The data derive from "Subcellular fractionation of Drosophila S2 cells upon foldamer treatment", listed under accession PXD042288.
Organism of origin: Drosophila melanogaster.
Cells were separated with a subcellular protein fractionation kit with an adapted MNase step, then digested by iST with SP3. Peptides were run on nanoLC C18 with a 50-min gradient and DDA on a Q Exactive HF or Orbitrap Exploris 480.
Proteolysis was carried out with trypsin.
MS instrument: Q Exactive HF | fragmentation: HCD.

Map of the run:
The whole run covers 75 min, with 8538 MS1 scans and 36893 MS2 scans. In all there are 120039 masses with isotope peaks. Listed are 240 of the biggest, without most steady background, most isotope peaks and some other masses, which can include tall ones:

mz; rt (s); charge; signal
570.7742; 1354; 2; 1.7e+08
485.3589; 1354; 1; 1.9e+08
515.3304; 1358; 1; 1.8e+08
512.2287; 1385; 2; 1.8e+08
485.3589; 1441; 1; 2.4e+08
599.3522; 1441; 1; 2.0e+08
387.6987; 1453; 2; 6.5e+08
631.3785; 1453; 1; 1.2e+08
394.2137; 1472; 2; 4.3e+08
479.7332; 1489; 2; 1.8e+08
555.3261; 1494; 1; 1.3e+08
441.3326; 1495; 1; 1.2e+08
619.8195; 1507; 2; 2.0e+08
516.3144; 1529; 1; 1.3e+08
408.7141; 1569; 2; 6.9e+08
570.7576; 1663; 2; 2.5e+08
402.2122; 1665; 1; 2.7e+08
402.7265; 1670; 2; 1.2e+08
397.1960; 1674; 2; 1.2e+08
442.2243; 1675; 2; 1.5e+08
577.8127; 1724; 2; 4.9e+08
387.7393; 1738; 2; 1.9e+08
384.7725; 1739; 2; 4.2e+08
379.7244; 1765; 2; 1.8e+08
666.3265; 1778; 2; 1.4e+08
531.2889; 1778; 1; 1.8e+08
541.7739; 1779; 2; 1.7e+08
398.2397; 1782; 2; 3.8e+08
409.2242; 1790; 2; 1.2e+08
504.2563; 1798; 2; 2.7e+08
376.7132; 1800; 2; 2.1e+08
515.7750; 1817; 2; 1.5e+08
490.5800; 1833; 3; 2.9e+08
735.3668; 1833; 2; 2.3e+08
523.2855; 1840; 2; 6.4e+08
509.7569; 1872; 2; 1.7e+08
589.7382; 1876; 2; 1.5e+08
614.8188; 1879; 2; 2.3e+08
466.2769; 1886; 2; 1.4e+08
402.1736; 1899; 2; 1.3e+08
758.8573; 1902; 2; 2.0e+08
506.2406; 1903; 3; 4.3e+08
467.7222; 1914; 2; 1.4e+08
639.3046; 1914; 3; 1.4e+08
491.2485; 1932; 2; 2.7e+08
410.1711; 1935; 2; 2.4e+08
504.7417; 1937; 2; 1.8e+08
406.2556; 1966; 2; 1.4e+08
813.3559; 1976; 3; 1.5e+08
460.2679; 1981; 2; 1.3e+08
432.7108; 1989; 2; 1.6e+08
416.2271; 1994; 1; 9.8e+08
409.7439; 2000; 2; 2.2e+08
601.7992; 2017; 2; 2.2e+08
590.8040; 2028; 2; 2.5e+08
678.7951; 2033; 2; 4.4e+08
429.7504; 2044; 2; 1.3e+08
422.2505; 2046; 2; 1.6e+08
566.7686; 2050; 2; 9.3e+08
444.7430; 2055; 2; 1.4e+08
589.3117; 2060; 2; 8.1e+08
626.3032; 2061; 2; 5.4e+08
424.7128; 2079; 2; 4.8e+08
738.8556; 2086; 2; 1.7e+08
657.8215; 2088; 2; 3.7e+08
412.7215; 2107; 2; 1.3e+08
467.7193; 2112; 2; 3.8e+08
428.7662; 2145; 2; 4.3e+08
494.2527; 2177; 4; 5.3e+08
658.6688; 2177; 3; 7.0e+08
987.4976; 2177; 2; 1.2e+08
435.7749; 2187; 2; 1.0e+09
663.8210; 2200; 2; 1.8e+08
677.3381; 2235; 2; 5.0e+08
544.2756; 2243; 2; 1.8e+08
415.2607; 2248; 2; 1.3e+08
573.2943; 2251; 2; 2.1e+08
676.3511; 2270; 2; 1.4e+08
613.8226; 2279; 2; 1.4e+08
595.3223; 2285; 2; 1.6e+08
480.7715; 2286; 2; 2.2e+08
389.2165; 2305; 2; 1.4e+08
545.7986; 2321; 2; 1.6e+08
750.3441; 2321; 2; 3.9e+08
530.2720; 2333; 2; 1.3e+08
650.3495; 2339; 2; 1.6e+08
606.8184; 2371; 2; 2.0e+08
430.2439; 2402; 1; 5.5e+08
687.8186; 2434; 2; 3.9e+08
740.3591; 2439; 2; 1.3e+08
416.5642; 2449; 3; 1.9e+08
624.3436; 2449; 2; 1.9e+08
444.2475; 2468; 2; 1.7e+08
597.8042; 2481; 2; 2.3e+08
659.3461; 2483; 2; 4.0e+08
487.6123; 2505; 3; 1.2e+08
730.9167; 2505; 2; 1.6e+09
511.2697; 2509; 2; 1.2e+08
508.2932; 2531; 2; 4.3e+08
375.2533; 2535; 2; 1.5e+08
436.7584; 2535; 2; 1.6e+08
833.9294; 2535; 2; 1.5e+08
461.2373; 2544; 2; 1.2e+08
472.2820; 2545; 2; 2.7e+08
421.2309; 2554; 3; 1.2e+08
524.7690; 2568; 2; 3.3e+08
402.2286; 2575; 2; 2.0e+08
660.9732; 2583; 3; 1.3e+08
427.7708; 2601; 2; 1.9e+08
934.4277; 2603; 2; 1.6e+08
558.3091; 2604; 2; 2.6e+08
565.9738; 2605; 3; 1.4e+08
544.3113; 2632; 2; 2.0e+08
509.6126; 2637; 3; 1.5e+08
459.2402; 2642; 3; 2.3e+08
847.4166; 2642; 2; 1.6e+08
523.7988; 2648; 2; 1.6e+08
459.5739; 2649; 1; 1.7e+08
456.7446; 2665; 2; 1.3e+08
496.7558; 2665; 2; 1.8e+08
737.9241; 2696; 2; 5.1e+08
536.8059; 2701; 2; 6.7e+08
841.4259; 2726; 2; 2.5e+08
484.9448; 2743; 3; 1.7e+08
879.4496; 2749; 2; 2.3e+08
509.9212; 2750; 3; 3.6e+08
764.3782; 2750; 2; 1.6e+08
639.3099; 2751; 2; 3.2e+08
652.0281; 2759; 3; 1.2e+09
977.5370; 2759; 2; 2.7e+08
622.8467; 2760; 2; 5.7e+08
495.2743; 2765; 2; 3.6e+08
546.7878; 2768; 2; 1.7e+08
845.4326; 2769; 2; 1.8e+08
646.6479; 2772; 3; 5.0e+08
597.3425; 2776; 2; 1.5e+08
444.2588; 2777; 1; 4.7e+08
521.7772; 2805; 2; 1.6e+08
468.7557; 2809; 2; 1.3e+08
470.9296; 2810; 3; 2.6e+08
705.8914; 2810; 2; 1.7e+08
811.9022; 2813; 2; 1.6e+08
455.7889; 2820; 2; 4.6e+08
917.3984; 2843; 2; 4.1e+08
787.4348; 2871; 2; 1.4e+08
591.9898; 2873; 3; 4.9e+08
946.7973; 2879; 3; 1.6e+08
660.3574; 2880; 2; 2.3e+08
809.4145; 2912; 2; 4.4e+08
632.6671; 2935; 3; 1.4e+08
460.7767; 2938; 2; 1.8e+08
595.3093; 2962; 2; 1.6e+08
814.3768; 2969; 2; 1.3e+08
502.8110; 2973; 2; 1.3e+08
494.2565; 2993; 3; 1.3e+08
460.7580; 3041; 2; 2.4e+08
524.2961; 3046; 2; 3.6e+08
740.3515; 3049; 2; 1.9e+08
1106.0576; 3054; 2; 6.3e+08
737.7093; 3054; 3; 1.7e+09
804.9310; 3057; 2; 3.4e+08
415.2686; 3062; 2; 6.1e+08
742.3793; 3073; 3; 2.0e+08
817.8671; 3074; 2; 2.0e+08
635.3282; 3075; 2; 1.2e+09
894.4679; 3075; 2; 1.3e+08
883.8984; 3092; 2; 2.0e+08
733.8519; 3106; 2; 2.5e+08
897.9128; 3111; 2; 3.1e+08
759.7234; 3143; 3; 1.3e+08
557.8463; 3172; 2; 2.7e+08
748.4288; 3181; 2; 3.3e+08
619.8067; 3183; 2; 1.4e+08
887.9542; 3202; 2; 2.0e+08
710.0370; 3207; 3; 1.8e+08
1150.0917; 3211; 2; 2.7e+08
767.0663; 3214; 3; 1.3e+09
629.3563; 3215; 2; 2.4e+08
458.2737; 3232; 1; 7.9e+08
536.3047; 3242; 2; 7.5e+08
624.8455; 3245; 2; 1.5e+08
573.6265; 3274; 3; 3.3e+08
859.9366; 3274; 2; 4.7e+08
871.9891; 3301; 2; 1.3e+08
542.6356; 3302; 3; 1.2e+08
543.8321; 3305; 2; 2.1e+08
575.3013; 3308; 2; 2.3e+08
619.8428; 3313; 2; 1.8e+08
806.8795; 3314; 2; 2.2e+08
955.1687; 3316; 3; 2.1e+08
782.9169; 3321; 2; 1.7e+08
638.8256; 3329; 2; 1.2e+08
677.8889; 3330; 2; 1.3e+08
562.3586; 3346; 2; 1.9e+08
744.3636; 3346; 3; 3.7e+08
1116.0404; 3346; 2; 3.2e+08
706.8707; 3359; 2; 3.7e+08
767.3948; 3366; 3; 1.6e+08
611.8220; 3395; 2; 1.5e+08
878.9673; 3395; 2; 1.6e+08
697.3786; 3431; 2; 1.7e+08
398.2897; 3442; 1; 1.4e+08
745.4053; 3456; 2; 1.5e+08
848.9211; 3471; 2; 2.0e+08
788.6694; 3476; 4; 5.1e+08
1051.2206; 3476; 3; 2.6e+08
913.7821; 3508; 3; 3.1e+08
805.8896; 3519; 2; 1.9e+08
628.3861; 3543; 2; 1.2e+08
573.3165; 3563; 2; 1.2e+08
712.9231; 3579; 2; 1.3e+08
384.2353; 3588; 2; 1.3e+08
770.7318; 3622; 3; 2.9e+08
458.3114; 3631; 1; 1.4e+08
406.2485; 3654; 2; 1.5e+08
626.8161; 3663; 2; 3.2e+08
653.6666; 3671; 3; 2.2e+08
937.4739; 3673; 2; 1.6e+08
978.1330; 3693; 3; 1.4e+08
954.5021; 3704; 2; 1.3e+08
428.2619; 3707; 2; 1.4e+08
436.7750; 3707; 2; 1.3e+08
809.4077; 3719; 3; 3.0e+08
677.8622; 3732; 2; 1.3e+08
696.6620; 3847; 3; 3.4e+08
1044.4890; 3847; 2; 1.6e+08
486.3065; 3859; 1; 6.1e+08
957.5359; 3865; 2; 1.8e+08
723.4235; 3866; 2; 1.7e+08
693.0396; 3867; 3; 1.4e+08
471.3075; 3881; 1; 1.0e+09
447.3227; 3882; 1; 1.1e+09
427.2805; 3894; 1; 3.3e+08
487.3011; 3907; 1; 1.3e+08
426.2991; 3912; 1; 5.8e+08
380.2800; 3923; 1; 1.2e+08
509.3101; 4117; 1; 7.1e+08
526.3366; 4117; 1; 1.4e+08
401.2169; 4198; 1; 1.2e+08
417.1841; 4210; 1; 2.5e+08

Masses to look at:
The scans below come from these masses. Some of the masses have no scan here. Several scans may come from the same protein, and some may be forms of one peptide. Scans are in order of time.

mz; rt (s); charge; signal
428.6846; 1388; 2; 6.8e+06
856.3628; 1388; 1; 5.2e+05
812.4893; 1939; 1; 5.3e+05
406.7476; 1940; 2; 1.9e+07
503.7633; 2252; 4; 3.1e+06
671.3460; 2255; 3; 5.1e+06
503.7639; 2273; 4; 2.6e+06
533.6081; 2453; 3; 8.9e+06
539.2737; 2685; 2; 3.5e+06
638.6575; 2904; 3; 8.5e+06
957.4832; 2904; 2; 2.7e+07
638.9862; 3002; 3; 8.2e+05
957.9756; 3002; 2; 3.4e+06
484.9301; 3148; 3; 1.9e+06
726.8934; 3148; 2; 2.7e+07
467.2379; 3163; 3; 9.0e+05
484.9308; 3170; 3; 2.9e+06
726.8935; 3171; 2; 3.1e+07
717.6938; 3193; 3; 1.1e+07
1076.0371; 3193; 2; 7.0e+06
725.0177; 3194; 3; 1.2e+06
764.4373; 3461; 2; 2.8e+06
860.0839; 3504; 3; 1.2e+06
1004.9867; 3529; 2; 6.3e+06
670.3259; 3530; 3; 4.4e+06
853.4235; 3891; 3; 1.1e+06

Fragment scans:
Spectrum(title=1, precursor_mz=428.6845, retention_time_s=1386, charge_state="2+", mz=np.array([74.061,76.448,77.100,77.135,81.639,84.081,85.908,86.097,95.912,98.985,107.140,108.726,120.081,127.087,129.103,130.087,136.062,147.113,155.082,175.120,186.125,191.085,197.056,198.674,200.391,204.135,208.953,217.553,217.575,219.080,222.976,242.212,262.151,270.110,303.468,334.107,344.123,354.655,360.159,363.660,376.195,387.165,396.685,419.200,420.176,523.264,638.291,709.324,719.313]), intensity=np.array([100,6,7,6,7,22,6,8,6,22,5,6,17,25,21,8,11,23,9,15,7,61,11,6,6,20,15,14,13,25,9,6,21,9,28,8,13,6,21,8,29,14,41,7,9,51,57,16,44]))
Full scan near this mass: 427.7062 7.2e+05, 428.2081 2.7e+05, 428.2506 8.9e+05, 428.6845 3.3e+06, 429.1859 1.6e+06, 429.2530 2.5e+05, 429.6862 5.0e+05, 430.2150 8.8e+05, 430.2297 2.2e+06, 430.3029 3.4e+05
ID: M(ox)ADFNSR (prob. 0.99)
Annotated peaks:
y1 175.120
y2 262.151
y3 376.195
y4 523.264
y5 638.291
y6 709.324
b2 219.080
b3 334.107
b2-64 155.082
b3-64 270.110
a2 191.085
parent-64^2 396.685
parent-17^2 420.176
imm F 120.081

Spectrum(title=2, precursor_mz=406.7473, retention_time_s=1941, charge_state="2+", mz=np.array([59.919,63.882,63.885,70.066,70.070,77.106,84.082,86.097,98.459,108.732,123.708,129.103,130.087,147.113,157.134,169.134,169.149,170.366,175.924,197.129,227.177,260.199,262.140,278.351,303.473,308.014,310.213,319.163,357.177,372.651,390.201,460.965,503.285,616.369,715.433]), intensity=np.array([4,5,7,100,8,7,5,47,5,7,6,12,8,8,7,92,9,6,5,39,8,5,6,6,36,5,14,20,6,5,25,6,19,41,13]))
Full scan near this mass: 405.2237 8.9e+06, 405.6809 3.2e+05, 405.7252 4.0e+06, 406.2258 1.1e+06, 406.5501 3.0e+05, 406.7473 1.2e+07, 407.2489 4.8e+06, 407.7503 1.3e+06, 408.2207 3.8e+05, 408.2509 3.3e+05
ID: PVLLAGDK (prob. 0.99)
Annotated peaks:
y1 147.113
y2 262.140
y3 319.163
y4 390.201
y5 503.285
y6 616.369
y7 715.433
b2 197.129
b3 310.213
y1-18 129.103
y1-17 130.087
a2 169.134
int LL 227.177
int LAGD 357.177
imm P 70.066
imm K-17 84.082
imm L/I 86.097

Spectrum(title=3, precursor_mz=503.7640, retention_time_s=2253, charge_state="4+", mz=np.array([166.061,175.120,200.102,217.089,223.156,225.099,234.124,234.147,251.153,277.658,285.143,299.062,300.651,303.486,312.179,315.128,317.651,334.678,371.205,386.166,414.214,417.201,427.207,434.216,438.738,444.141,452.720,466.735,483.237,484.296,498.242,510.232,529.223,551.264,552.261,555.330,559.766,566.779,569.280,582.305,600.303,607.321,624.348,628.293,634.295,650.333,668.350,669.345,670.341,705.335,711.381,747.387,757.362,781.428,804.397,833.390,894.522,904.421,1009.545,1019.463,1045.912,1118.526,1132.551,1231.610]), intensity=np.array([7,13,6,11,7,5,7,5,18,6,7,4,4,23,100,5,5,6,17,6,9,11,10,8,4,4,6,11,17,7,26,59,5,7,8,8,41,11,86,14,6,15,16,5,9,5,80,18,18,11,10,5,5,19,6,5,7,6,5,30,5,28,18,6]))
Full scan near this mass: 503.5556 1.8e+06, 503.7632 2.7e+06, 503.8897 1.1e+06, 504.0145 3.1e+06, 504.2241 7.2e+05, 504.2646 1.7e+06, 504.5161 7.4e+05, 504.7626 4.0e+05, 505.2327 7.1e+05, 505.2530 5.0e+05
ID: VPQAHAEAQADLLVAADHR (prob. 0.98)
Annotated peaks:
y1 175.120
y2 312.179
y3 427.207
y4 498.242
y5 569.280
y5^2 285.143
y6 668.350
y6^2 334.678
y7 781.428
y8 894.522
y9 1009.545
b8 804.397
b9^2 466.735
b11 1118.526
b11^2 559.766
b12 1231.610
y5-18 551.264
y6-18 650.333
int QA 200.102
int QAD 315.128
int AQAD 386.166
int PQAH 434.216
int PQAHAE 634.295

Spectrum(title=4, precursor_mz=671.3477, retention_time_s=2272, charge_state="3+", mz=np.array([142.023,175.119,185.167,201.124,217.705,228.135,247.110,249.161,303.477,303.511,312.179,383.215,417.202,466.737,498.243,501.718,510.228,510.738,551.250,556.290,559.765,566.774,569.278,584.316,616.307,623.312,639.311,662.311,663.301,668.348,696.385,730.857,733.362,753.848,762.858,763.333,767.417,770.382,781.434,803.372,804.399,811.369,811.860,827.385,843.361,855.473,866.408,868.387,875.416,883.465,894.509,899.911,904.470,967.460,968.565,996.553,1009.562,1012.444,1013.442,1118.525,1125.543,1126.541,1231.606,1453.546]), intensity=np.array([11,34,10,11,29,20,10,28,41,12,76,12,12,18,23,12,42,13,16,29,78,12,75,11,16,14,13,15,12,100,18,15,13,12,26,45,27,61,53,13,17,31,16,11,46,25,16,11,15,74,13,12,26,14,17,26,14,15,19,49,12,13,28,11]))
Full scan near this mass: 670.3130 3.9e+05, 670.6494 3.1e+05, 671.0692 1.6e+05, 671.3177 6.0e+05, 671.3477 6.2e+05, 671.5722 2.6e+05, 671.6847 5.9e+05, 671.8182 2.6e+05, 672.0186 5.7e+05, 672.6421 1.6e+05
Same neutral mass as scan 3, at another charge and at about the same time. Recurring here: that scan's b12, y1, y2, y4, y5, y6, y7 and y8.
ID: VPQAHAEAQADLLVAADHR (prob. 0.99)
Annotated peaks:
y1 175.119
y2 312.179
y4 498.243
y5 569.278
y6 668.348
y7 781.434
y8 894.509
b7 733.362
b8 804.399
b9^2 466.737
b11 1118.525
b11^2 559.765
b12 1231.606
b12^2 616.307
b11-17^2 551.250

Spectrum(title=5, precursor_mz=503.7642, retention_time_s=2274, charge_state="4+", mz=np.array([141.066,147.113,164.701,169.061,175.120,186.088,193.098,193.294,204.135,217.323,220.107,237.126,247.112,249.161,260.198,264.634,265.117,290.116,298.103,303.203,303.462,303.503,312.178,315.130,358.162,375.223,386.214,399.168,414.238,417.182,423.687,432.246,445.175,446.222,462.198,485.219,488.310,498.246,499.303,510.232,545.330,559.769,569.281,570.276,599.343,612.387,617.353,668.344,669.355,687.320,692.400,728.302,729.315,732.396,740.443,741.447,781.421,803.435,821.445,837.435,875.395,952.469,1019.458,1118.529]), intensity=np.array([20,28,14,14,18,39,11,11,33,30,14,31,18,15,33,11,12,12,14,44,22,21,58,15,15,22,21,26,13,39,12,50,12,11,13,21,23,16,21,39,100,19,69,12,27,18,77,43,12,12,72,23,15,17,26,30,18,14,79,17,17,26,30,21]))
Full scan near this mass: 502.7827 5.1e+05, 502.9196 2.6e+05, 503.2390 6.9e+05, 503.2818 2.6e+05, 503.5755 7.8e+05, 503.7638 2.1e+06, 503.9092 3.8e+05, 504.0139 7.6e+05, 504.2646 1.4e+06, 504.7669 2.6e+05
Same precursor as scan 3 and at about the same time. The peaks in common include that scan's b11, b11^2, y1, y2, y4, y5, y6 and y7.
ID: VPQAHAEAQADLLVAADHR (prob. 0.90)
Annotated peaks:
y1 175.120
y2 312.178
y4 498.246
y5 569.281
y6 668.344
y7 781.421
b11 1118.529
b11^2 559.769

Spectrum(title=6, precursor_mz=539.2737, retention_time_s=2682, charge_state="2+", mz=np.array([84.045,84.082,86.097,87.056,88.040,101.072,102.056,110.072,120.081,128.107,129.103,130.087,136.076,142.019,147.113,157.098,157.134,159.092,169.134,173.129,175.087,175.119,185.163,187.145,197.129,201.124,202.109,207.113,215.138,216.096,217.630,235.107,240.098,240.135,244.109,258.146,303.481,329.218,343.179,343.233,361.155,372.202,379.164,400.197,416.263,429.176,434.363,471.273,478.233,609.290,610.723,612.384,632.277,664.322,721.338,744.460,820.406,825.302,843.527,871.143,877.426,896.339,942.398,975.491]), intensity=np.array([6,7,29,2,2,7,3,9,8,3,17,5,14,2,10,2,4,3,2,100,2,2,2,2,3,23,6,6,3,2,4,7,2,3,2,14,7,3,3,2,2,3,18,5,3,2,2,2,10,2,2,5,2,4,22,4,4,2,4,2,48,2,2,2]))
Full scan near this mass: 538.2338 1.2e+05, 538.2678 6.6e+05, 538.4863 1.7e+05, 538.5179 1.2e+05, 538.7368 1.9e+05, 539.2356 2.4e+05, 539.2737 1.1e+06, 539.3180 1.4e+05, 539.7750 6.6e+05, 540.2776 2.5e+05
ID: TVGVGWVC[+58.0055]AK (prob. 0.90)
Annotated peaks:
y1 147.113
y3 379.164
y4 478.233
y6 721.338
y7 820.406
y8 877.426
b2 201.124
b3 258.146
y1-18 129.103
y1-17 130.087
y3-18 361.155
b3-18 240.135
a2 173.129
int VG 157.098
int GW 244.109
int VGW 343.179
int GVGW 400.197
imm K-17 84.082
imm W 159.092

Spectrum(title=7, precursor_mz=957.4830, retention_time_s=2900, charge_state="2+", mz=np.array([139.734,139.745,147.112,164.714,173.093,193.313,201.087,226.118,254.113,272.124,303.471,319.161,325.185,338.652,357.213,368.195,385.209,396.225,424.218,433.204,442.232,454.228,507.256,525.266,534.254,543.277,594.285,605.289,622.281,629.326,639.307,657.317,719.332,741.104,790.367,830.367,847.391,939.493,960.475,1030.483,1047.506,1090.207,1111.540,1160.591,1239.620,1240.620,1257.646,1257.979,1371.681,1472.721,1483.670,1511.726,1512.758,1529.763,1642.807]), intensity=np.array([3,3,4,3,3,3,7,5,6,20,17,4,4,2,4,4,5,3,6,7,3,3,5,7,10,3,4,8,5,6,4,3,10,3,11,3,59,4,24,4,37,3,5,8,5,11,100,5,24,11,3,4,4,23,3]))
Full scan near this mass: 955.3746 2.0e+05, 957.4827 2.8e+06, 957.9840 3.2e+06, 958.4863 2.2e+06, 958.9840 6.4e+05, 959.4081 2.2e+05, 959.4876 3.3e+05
ID: EAALGTNPLSLGANATNGDK (prob. 0.99)
Annotated peaks:
y1 147.112
y3 319.161
y4 433.204
y5 534.254
y6 605.289
y7 719.332
y8 790.367
y9 847.391
y10 960.475
y11 1047.506
y12 1160.591
y13 1257.646
y13^2 629.326
y14 1371.681
y15 1472.721
y16 1529.763
b2 201.087
b3 272.124
b4 385.209
b5 442.232
b6 543.277
b7 657.317
y9-17 830.367
y11-17 1030.483
y13-18 1239.620
y13-17 1240.620
b3-18 254.113
b5-18 424.218
b6-18 525.266
b7-18 639.307
a2 173.093
a4 357.213
int NPL 325.185

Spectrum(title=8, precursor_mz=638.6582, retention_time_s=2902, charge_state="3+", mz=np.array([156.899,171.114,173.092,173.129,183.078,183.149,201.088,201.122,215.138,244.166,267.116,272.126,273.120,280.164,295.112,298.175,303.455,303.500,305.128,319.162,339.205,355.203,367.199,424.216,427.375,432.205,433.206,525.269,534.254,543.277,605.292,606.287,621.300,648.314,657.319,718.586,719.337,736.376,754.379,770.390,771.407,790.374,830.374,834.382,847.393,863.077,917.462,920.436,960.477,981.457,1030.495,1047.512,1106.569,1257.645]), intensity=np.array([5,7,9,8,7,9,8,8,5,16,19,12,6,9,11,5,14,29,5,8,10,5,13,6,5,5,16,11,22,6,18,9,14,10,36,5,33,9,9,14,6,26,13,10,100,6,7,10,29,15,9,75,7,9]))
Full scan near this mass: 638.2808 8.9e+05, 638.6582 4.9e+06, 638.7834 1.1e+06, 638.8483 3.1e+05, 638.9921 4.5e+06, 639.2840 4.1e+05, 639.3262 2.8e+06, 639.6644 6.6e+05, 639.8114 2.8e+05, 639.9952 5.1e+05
The same neutral mass as scan 7, at another charge and at about the same time. The peaks in common include that scan's y5, y6, y7, y8, y9, y10, y11 and y13.
ID: EAALGTNPLSLGANATNGDK (prob. 0.99)
Annotated peaks:
y3 319.162
y4 433.206
y5 534.254
y6 605.292
y7 719.337
y8 790.374
y9 847.393
y10 960.477
y11 1047.512
y13 1257.645
b2 201.088
b3 272.126
b6 543.277
b7 657.319
b8 754.379
y9-17 830.374
y11-17 1030.495
b2-18 183.078
b4-18 367.199
b5-18 424.216
b6-18 525.269
a2 173.092
int LG 171.114
int LS-28 173.129
int LS 201.122
int GTN 273.120
int PLS-18 280.164
int PLS 298.175

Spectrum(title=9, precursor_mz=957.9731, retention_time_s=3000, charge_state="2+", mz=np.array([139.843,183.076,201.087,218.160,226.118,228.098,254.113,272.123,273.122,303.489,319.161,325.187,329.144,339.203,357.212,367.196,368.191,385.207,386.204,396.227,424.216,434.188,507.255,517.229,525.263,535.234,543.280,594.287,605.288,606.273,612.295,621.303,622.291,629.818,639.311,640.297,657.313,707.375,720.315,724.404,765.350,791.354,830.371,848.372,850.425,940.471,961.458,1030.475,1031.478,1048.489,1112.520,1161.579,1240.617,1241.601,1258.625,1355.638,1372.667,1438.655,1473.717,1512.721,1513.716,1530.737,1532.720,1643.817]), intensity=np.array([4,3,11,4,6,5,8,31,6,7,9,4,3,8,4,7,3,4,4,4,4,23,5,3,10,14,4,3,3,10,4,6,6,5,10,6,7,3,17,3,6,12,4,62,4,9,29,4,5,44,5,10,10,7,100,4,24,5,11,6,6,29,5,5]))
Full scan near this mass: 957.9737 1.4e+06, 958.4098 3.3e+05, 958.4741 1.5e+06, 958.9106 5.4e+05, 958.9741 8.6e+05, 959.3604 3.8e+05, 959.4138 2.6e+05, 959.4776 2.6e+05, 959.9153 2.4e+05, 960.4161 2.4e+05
Against scan 8, this peptide measures about 0.98 Da heavier. The peaks in common include that scan's b2, b3, b6, b7 and y3. Shifted by that mass: scan 8's y4 to 434.188, y5 to 535.234, y6 to 606.273, y7 to 720.315, y8 to 791.354.
ID: EAALGTNPLSLGANATN(deam)GDK (prob. 0.99)
Annotated peaks:
y3 319.161
y4 434.188
y5 535.234
y6 606.273
y7 720.315
y8 791.354
y9 848.372
y10 961.458
y11 1048.489
y12 1161.579
y13 1258.625
y13^2 629.818
y14 1372.667
y15 1473.717
y16 1530.737
y17 1643.817
b2 201.087
b3 272.123
b4 385.207
b6 543.280
b7 657.313
y5-18 517.229
y9-18 830.371
y11-18 1030.475
y13-18 1240.617
y13-17 1241.601
y13-17^2 621.303
y14-17 1355.638
y16-18 1512.721
y16-17 1513.716
b2-18 183.076
b3-18 254.113
b4-18 367.196
b5-18 424.216
b6-18 525.263
b7-18 639.311
b7-17 640.297
b9-17 850.425
a4 357.212
int NPL 325.187
int LGTN 386.204
y11-18 13C 1031.478

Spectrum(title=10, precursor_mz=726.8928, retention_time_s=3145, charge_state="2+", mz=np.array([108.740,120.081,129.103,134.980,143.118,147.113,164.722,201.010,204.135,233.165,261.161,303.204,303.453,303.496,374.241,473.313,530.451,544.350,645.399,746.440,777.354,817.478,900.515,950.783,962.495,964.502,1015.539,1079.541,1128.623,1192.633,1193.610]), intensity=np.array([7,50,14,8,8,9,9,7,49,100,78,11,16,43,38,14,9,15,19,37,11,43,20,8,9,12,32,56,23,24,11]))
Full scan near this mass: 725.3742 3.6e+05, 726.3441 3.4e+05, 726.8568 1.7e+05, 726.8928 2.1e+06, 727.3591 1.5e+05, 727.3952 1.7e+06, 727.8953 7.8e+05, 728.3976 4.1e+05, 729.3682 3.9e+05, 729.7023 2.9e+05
ID: FLLDM(ox)ATTAVAVGK (prob. 0.99)
Annotated peaks:
y1 147.113
y2 204.135
y3 303.204
y5 473.313
y6 544.350
y7 645.399
y8 746.440
y9 817.478
y10 964.502
y12 1192.633
b2 261.161
b3 374.241
b10 1079.541
y1-18 129.103
y10-64 900.515
y11-64 1015.539
y12-64 1128.623
a2 233.165
imm F 120.081

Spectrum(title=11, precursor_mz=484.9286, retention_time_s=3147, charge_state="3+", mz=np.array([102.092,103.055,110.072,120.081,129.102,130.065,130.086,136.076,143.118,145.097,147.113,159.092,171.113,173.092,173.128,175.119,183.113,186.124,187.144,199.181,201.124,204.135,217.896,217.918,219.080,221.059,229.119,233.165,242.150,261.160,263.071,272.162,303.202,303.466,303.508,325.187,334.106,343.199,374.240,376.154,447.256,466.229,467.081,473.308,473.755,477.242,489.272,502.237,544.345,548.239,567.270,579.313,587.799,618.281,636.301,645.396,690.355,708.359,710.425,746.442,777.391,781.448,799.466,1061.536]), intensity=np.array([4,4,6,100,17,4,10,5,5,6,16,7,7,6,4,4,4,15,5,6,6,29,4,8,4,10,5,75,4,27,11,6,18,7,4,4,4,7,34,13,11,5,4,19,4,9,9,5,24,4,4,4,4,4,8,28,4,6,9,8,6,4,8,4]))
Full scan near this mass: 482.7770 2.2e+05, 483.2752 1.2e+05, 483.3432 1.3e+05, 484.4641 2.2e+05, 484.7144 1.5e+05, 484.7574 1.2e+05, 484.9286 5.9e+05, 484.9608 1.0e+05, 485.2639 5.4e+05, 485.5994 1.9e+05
Same neutral mass as scan 10, at another charge and at about the same time. Shared peaks include scan 10's b3, y1, y2, y3, y5, y6, y7 and y8.
ID: FLLDM(ox)ATTAVAVGK (prob. 0.99)
Annotated peaks:
y1 147.113
y2 204.135
y3 303.202
y5 473.308
y6 544.345
y7 645.396
y8 746.442
b2 261.160
b3 374.240
b4 489.272
b5 636.301
y1-18 129.102
y1-17 130.086
y2-18 186.124
y9-18 799.466
y10-18^2 473.755
b10-18 1061.536
a2 233.165
int AV-28 143.118
int AT-28 145.097
int AV 171.113
int AT 173.092
int LD-28 201.124
int M(ox)A 219.080
int LD 229.119
int AVA 242.150
int DM(ox) 263.071
int TAV 272.162
int DM(ox)A 334.106
int TAVA 343.199
int LDM(ox) 376.154
imm F 120.081

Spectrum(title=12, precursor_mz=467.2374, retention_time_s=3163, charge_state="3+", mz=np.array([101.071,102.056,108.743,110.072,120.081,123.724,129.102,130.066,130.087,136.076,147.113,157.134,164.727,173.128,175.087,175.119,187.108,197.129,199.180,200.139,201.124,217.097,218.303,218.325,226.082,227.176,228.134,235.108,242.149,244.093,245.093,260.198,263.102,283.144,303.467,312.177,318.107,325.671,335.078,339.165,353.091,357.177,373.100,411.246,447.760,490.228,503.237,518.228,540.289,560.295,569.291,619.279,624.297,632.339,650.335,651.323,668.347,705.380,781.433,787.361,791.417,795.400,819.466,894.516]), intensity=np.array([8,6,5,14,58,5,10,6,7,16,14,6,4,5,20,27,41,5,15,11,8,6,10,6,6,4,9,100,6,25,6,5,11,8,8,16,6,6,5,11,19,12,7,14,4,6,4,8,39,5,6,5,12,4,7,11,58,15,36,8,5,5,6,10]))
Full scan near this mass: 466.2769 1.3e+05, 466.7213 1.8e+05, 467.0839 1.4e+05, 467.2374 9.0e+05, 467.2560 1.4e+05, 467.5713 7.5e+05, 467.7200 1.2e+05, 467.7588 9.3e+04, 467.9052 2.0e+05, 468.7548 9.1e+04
ID: DFENLLQEVHR (prob. 0.99)
Annotated peaks:
y1 175.119
y2 312.177
y3 411.246
y4 540.289
y5 668.347
y6 781.433
y7 894.516
y7^2 447.760
b2 263.102
b5 619.279
y5-18 650.335
y5-17 651.323
y5-18^2 325.671
y9-18^2 560.295
b2-18 245.093
a2 235.108
int LL-28 199.180
int NL-28 200.139
int EN-18 226.082
int LL 227.176
int NL 228.134
int LQ 242.149
int EN 244.093
int ENL-18 339.165
int ENL 357.177
imm Q 101.071
imm E 102.056
imm H 110.072
imm F 120.081

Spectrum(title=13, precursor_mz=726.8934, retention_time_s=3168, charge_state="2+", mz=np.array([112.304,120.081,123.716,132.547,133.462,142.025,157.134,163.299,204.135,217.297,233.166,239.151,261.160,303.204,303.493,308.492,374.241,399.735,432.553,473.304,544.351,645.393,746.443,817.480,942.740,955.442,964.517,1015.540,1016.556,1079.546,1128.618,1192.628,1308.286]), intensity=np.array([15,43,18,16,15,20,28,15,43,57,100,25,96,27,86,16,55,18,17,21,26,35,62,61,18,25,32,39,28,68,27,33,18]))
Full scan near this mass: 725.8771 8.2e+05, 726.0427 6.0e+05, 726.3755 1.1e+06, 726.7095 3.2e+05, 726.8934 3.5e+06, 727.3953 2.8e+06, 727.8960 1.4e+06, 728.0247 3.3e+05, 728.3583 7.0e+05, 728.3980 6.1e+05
The same precursor as scan 10 and at about the same time. Shared peaks include scan 10's y3, y5, y6, y7, y8, y9, y10 and y12.
ID: FLLDM(ox)ATTAVAVGK (prob. 0.99)
Annotated peaks:
y2 204.135
y3 303.204
y5 473.304
y6 544.351
y7 645.393
y8 746.443
y9 817.480
y10 964.517
y12 1192.628
b2 261.160
b3 374.241
b10 1079.546
y11-64 1015.540
a2 233.166
imm F 120.081

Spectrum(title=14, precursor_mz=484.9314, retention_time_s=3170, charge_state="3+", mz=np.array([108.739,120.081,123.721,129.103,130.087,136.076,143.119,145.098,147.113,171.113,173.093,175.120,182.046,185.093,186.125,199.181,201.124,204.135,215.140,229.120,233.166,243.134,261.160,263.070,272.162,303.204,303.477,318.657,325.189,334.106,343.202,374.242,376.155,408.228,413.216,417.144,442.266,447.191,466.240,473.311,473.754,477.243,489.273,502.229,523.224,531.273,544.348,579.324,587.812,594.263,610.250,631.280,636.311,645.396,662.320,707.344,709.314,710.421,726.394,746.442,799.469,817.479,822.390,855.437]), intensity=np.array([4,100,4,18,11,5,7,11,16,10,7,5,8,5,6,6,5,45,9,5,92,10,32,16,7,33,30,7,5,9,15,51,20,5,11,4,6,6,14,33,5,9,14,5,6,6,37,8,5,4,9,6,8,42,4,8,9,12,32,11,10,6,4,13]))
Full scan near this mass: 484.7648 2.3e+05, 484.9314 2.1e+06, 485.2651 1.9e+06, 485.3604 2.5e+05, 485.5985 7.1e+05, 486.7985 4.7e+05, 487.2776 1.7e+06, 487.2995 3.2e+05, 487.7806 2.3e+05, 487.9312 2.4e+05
Same neutral mass as scan 13, in a different charge state and at about the same time. Shared peaks include scan 13's b3, y2, y3, y5, y6, y7, y8 and y9.
ID: FLLDM(ox)ATTAVAVGK (prob. 0.99)
Annotated peaks:
y1 147.113
y2 204.135
y3 303.204
y5 473.311
y6 544.348
y7 645.396
y8 746.442
y9 817.479
b2 261.160
b3 374.242
b4 489.273
b5 636.311
b6 707.344
y1-18 129.103
y1-17 130.087
y2-18 186.125
y9-18 799.469
y10-18^2 473.754
y11-18^2 531.273
y12-18^2 587.812
a2 233.166
int AV-28 143.119
int AT-28 145.098
int AV 171.113
int AT 173.093
int LD-28 201.124
int LD 229.120
int DM(ox) 263.070
int TAV 272.162
int DM(ox)A 334.106
int TAVA 343.202
int LDM(ox) 376.155
int LDM(ox)A 447.191
imm F 120.081

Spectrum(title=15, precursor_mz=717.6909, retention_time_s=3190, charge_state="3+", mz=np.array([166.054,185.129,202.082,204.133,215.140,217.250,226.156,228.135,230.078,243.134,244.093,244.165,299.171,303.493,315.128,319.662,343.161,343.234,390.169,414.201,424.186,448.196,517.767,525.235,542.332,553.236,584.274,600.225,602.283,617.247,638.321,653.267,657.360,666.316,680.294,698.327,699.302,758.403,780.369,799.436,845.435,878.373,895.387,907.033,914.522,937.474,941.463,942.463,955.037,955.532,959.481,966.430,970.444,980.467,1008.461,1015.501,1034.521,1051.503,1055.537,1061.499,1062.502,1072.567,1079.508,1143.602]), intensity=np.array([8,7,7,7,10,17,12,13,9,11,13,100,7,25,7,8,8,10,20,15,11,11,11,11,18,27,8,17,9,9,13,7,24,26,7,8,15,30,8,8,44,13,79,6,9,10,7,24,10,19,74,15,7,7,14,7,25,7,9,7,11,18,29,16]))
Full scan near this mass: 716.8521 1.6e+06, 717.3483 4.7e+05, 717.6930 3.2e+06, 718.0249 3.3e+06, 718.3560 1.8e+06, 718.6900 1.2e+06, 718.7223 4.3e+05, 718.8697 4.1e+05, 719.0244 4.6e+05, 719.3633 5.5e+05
ID: LEM(ox)YINDLAINSTDGAAVPK (prob. 0.99)
Annotated peaks:
y2 244.165
y3 343.234
y6 542.332
y7 657.360
y8 758.403
y9 845.435
y10 959.481
y11 1072.567
y12 1143.602
b2 243.134
b3 390.169
b4 553.236
b5 666.316
b7 895.387
b8 1008.461
b9 1079.508
y2-18 226.156
y10-18 941.463
y10-17 942.463
y11-17 1055.537
b9-18 1061.499
a2 215.140
a4 525.235
a5 638.321
int LA 185.129
int NS 202.082
int IN 228.135
int ND 230.078
int DGA 244.093
int AIN 299.171
int DGAA 315.128
int IND 343.161
int NDLA 414.201

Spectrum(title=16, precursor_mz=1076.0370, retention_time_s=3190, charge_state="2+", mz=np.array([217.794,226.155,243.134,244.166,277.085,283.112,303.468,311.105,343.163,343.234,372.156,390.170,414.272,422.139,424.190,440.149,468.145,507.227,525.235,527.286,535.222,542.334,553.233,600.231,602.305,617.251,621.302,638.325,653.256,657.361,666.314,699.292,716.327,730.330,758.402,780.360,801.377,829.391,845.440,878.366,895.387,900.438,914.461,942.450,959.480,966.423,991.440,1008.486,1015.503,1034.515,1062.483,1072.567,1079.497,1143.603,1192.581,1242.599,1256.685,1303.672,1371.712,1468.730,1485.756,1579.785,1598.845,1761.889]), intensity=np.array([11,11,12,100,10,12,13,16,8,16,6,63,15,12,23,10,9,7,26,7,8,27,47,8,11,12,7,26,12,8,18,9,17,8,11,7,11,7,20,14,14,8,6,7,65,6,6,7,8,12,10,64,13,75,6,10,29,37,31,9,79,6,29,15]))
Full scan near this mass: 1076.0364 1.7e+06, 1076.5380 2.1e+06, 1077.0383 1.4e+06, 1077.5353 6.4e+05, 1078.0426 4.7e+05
Same neutral mass as scan 15, in a different charge state and at about the same time. Shared peaks include scan 15's y3, y6, y7, y8, y9, y10, y11 and y12.
ID: LEM(ox)YINDLAINSTDGAAVPK (prob. 0.99)
Annotated peaks:
y2 244.166
y3 343.234
y4 414.272
y6 542.334
y7 657.361
y8 758.402
y9 845.440
y10 959.480
y11 1072.567
y12 1143.603
y13 1256.685
y14 1371.712
y15 1485.756
y16 1598.845
y17 1761.889
b2 243.134
b3 390.170
b4 553.233
b5 666.314
b6 780.360
b7 895.387
b9 1079.497
b10 1192.581
y2-18 226.155
y10-17 942.450
y15-17 1468.730
b3-18 372.156
b4-18 535.222
b7-17 878.366
b8-17 991.440
b9-17 1062.483
a4 525.235
a5 638.325
int EM(ox) 277.085
int M(ox)Y-28 283.112
int M(ox)Y 311.105
int IND 343.163
int EM(ox)Y-18 422.139
int M(ox)YI 424.190
int EM(ox)Y 440.149

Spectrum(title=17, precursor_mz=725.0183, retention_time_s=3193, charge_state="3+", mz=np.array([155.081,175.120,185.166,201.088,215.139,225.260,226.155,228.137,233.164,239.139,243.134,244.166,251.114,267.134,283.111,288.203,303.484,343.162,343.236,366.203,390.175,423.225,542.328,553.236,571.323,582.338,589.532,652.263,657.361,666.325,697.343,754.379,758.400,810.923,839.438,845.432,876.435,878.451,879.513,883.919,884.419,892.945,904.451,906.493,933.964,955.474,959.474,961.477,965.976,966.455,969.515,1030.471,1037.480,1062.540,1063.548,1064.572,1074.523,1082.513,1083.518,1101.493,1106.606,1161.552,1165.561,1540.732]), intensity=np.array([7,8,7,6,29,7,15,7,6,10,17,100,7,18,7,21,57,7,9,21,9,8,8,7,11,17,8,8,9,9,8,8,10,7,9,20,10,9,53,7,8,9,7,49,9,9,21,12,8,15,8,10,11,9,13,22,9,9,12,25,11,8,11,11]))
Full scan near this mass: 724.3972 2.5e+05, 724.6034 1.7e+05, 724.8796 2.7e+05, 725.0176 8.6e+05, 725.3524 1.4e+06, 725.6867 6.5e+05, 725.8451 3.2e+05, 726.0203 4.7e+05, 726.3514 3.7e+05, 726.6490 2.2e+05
Relative to scan 16, the neutral mass is about 21.97 Da heavier. Recurring here: that scan's b5, y2, y3, y6, y7, y8, y9 and y10. Shifted by that mass: that scan's b9 to 1101.493.
ID: LEM(ox)YINDLAINSTDGAAVPK + a sodium ion in place of a proton (+21.982 Da) (site open) (prob. 0.90)
Annotated peaks:
y2 244.166
y3 343.236
y6 542.328
y7 657.361
y8 758.400
y9 845.432
y9^2 423.225
y10 959.474
y14^2 697.343
y15^2 754.379
y16^2 810.923
y18^2 965.976
b2 243.134
b3 390.175
b4 553.236
b5 666.325
b8 1030.471
b9 1101.493
y2-18 226.155
y17-17^2 883.919
y18-64^2 933.964
b8-64 966.455
a2 215.139
y17-17^2 13C 884.419

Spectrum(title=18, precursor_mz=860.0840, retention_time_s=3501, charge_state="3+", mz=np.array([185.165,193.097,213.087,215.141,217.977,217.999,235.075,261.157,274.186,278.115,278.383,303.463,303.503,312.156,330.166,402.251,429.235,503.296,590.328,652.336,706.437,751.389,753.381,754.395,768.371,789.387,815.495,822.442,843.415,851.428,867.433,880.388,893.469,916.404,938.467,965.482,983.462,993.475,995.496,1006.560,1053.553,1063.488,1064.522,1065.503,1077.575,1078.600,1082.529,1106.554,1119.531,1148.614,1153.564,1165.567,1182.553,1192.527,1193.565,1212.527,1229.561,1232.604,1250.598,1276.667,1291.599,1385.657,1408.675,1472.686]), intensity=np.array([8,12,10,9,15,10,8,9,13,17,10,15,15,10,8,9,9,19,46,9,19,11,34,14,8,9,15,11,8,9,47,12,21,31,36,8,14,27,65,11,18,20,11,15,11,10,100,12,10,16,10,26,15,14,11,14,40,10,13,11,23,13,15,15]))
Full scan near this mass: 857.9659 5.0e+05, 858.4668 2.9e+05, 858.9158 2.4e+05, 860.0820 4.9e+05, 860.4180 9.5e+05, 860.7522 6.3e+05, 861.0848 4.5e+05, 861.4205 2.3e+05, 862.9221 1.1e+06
ID: GYGLGAM(ox)VDILSGVM(ox)SGANYSTQVR (prob. 0.99)
Annotated peaks:
y2 274.186
y3 402.251
y4 503.296
y5 590.328
y6 753.381
y7 867.433
y8 938.467
y9 995.496
y10 1082.529
y11 1229.561
y13 1385.657
y14 1472.686
b3 278.115
b9 880.388
b10 993.475
b11 1106.554
b13 1250.598
y10-18 1064.522
y10-17 1065.503
y11-64 1165.567
y11-17 1212.527
b13-18 1232.604
a2 193.097
a10 965.482
int M(ox)S 235.075
int DILS 429.235

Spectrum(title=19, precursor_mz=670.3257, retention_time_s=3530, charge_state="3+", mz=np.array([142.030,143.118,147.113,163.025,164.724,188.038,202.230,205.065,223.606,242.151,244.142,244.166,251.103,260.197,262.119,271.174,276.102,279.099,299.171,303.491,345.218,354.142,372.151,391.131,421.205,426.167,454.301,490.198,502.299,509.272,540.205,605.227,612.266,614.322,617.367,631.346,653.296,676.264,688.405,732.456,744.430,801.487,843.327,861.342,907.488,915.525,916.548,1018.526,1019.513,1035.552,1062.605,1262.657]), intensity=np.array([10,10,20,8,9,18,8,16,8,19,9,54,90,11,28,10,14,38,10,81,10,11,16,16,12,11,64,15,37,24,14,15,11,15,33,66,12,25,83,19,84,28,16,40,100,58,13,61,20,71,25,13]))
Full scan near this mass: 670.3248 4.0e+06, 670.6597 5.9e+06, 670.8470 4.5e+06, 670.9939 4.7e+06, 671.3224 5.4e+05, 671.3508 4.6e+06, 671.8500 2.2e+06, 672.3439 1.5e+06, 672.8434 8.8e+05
ID: GM(ox)ADVDAAGGIQYLENQLK (prob. 0.99)
Annotated peaks:
y1 147.113
y2 260.197
y4 502.299
y5 631.346
y6 744.430
y7 907.488
y8 1035.552
b2 205.065
b3 276.102
b4 391.131
b5 490.198
b6 605.227
b7 676.264
b10 861.342
y5-17 614.322
y8-17 1018.526
y8-18^2 509.272
b7-64 612.266
b10-18 843.327
int IQ 242.151
int GIQ 299.171
int ENQ-18 354.142
int ENQ 372.151

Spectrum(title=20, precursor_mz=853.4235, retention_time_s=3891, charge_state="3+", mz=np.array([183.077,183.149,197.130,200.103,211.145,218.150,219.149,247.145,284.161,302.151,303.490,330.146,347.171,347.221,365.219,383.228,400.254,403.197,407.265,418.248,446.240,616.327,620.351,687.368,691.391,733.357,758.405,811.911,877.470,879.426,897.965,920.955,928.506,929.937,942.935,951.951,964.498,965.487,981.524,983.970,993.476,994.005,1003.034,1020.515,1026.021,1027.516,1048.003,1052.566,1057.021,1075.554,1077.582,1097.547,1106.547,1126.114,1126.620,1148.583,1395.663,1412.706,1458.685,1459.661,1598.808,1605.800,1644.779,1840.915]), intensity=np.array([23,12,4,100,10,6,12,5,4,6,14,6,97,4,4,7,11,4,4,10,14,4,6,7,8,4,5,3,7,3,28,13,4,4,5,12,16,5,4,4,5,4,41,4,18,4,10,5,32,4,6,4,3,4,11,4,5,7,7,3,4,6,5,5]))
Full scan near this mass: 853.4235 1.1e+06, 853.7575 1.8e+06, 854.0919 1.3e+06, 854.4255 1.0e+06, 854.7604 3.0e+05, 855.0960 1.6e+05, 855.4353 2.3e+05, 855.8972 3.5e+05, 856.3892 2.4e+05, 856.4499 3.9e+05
ID: none found

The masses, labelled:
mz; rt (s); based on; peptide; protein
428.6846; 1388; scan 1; M(ox)ADFNSR; FI03684p (B5RIN9)
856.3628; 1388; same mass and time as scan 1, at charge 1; M(ox)ADFNSR; FI03684p (B5RIN9)
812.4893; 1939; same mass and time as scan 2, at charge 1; PVLLAGDK; FI03684p (B5RIN9)
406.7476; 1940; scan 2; PVLLAGDK; FI03684p (B5RIN9)
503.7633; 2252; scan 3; VPQAHAEAQADLLVAADHR; FI03684p (B5RIN9)
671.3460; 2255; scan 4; VPQAHAEAQADLLVAADHR; FI03684p (B5RIN9)
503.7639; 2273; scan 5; VPQAHAEAQADLLVAADHR; FI03684p (B5RIN9)
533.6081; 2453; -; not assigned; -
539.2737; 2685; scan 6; TVGVGWVC[+58.0055]AK; FI03684p (B5RIN9)
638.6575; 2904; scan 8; EAALGTNPLSLGANATNGDK; FI03684p (B5RIN9)
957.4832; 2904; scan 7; EAALGTNPLSLGANATNGDK; FI03684p (B5RIN9)
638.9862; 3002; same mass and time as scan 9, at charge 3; EAALGTNPLSLGANATN(deam)GDK; FI03684p (B5RIN9)
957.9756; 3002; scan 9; EAALGTNPLSLGANATN(deam)GDK; FI03684p (B5RIN9)
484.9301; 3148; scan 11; FLLDM(ox)ATTAVAVGK; FI03684p (B5RIN9)
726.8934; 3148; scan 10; FLLDM(ox)ATTAVAVGK; FI03684p (B5RIN9)
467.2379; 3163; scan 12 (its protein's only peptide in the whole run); DFENLLQEVHR; Uncharacterized protein (C5I7B3) (rests on one peptide)
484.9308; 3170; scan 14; FLLDM(ox)ATTAVAVGK; FI03684p (B5RIN9)
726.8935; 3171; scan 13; FLLDM(ox)ATTAVAVGK; FI03684p (B5RIN9)
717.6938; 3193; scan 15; LEM(ox)YINDLAINSTDGAAVPK; FI03684p (B5RIN9)
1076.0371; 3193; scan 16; LEM(ox)YINDLAINSTDGAAVPK; FI03684p (B5RIN9)
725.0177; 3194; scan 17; LEM(ox)YINDLAINSTDGAAVPK plus a sodium ion in place of a proton (+21.982 Da), site not determined; FI03684p (B5RIN9)
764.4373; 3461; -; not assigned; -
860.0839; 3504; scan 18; GYGLGAM(ox)VDILSGVM(ox)SGANYSTQVR; FI03684p (B5RIN9)
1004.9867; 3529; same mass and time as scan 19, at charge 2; GM(ox)ADVDAAGGIQYLENQLK; FI03684p (B5RIN9)
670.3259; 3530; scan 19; GM(ox)ADVDAAGGIQYLENQLK; FI03684p (B5RIN9)
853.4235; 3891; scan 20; not assigned; -

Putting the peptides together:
- Scans 1, 2, 3, 4, 5, 6, 7, 8, 9, 10, 11, 13, 14, 15, 16, 17, 18 and 19: 9 peptides of FI03684p (CG10512-RA, B5RIN9). These scans cover residues 169-187, 197-216, 251-260, 299-332, 382-406, 439-445, 457-464 and 468-486 of its 503 residues.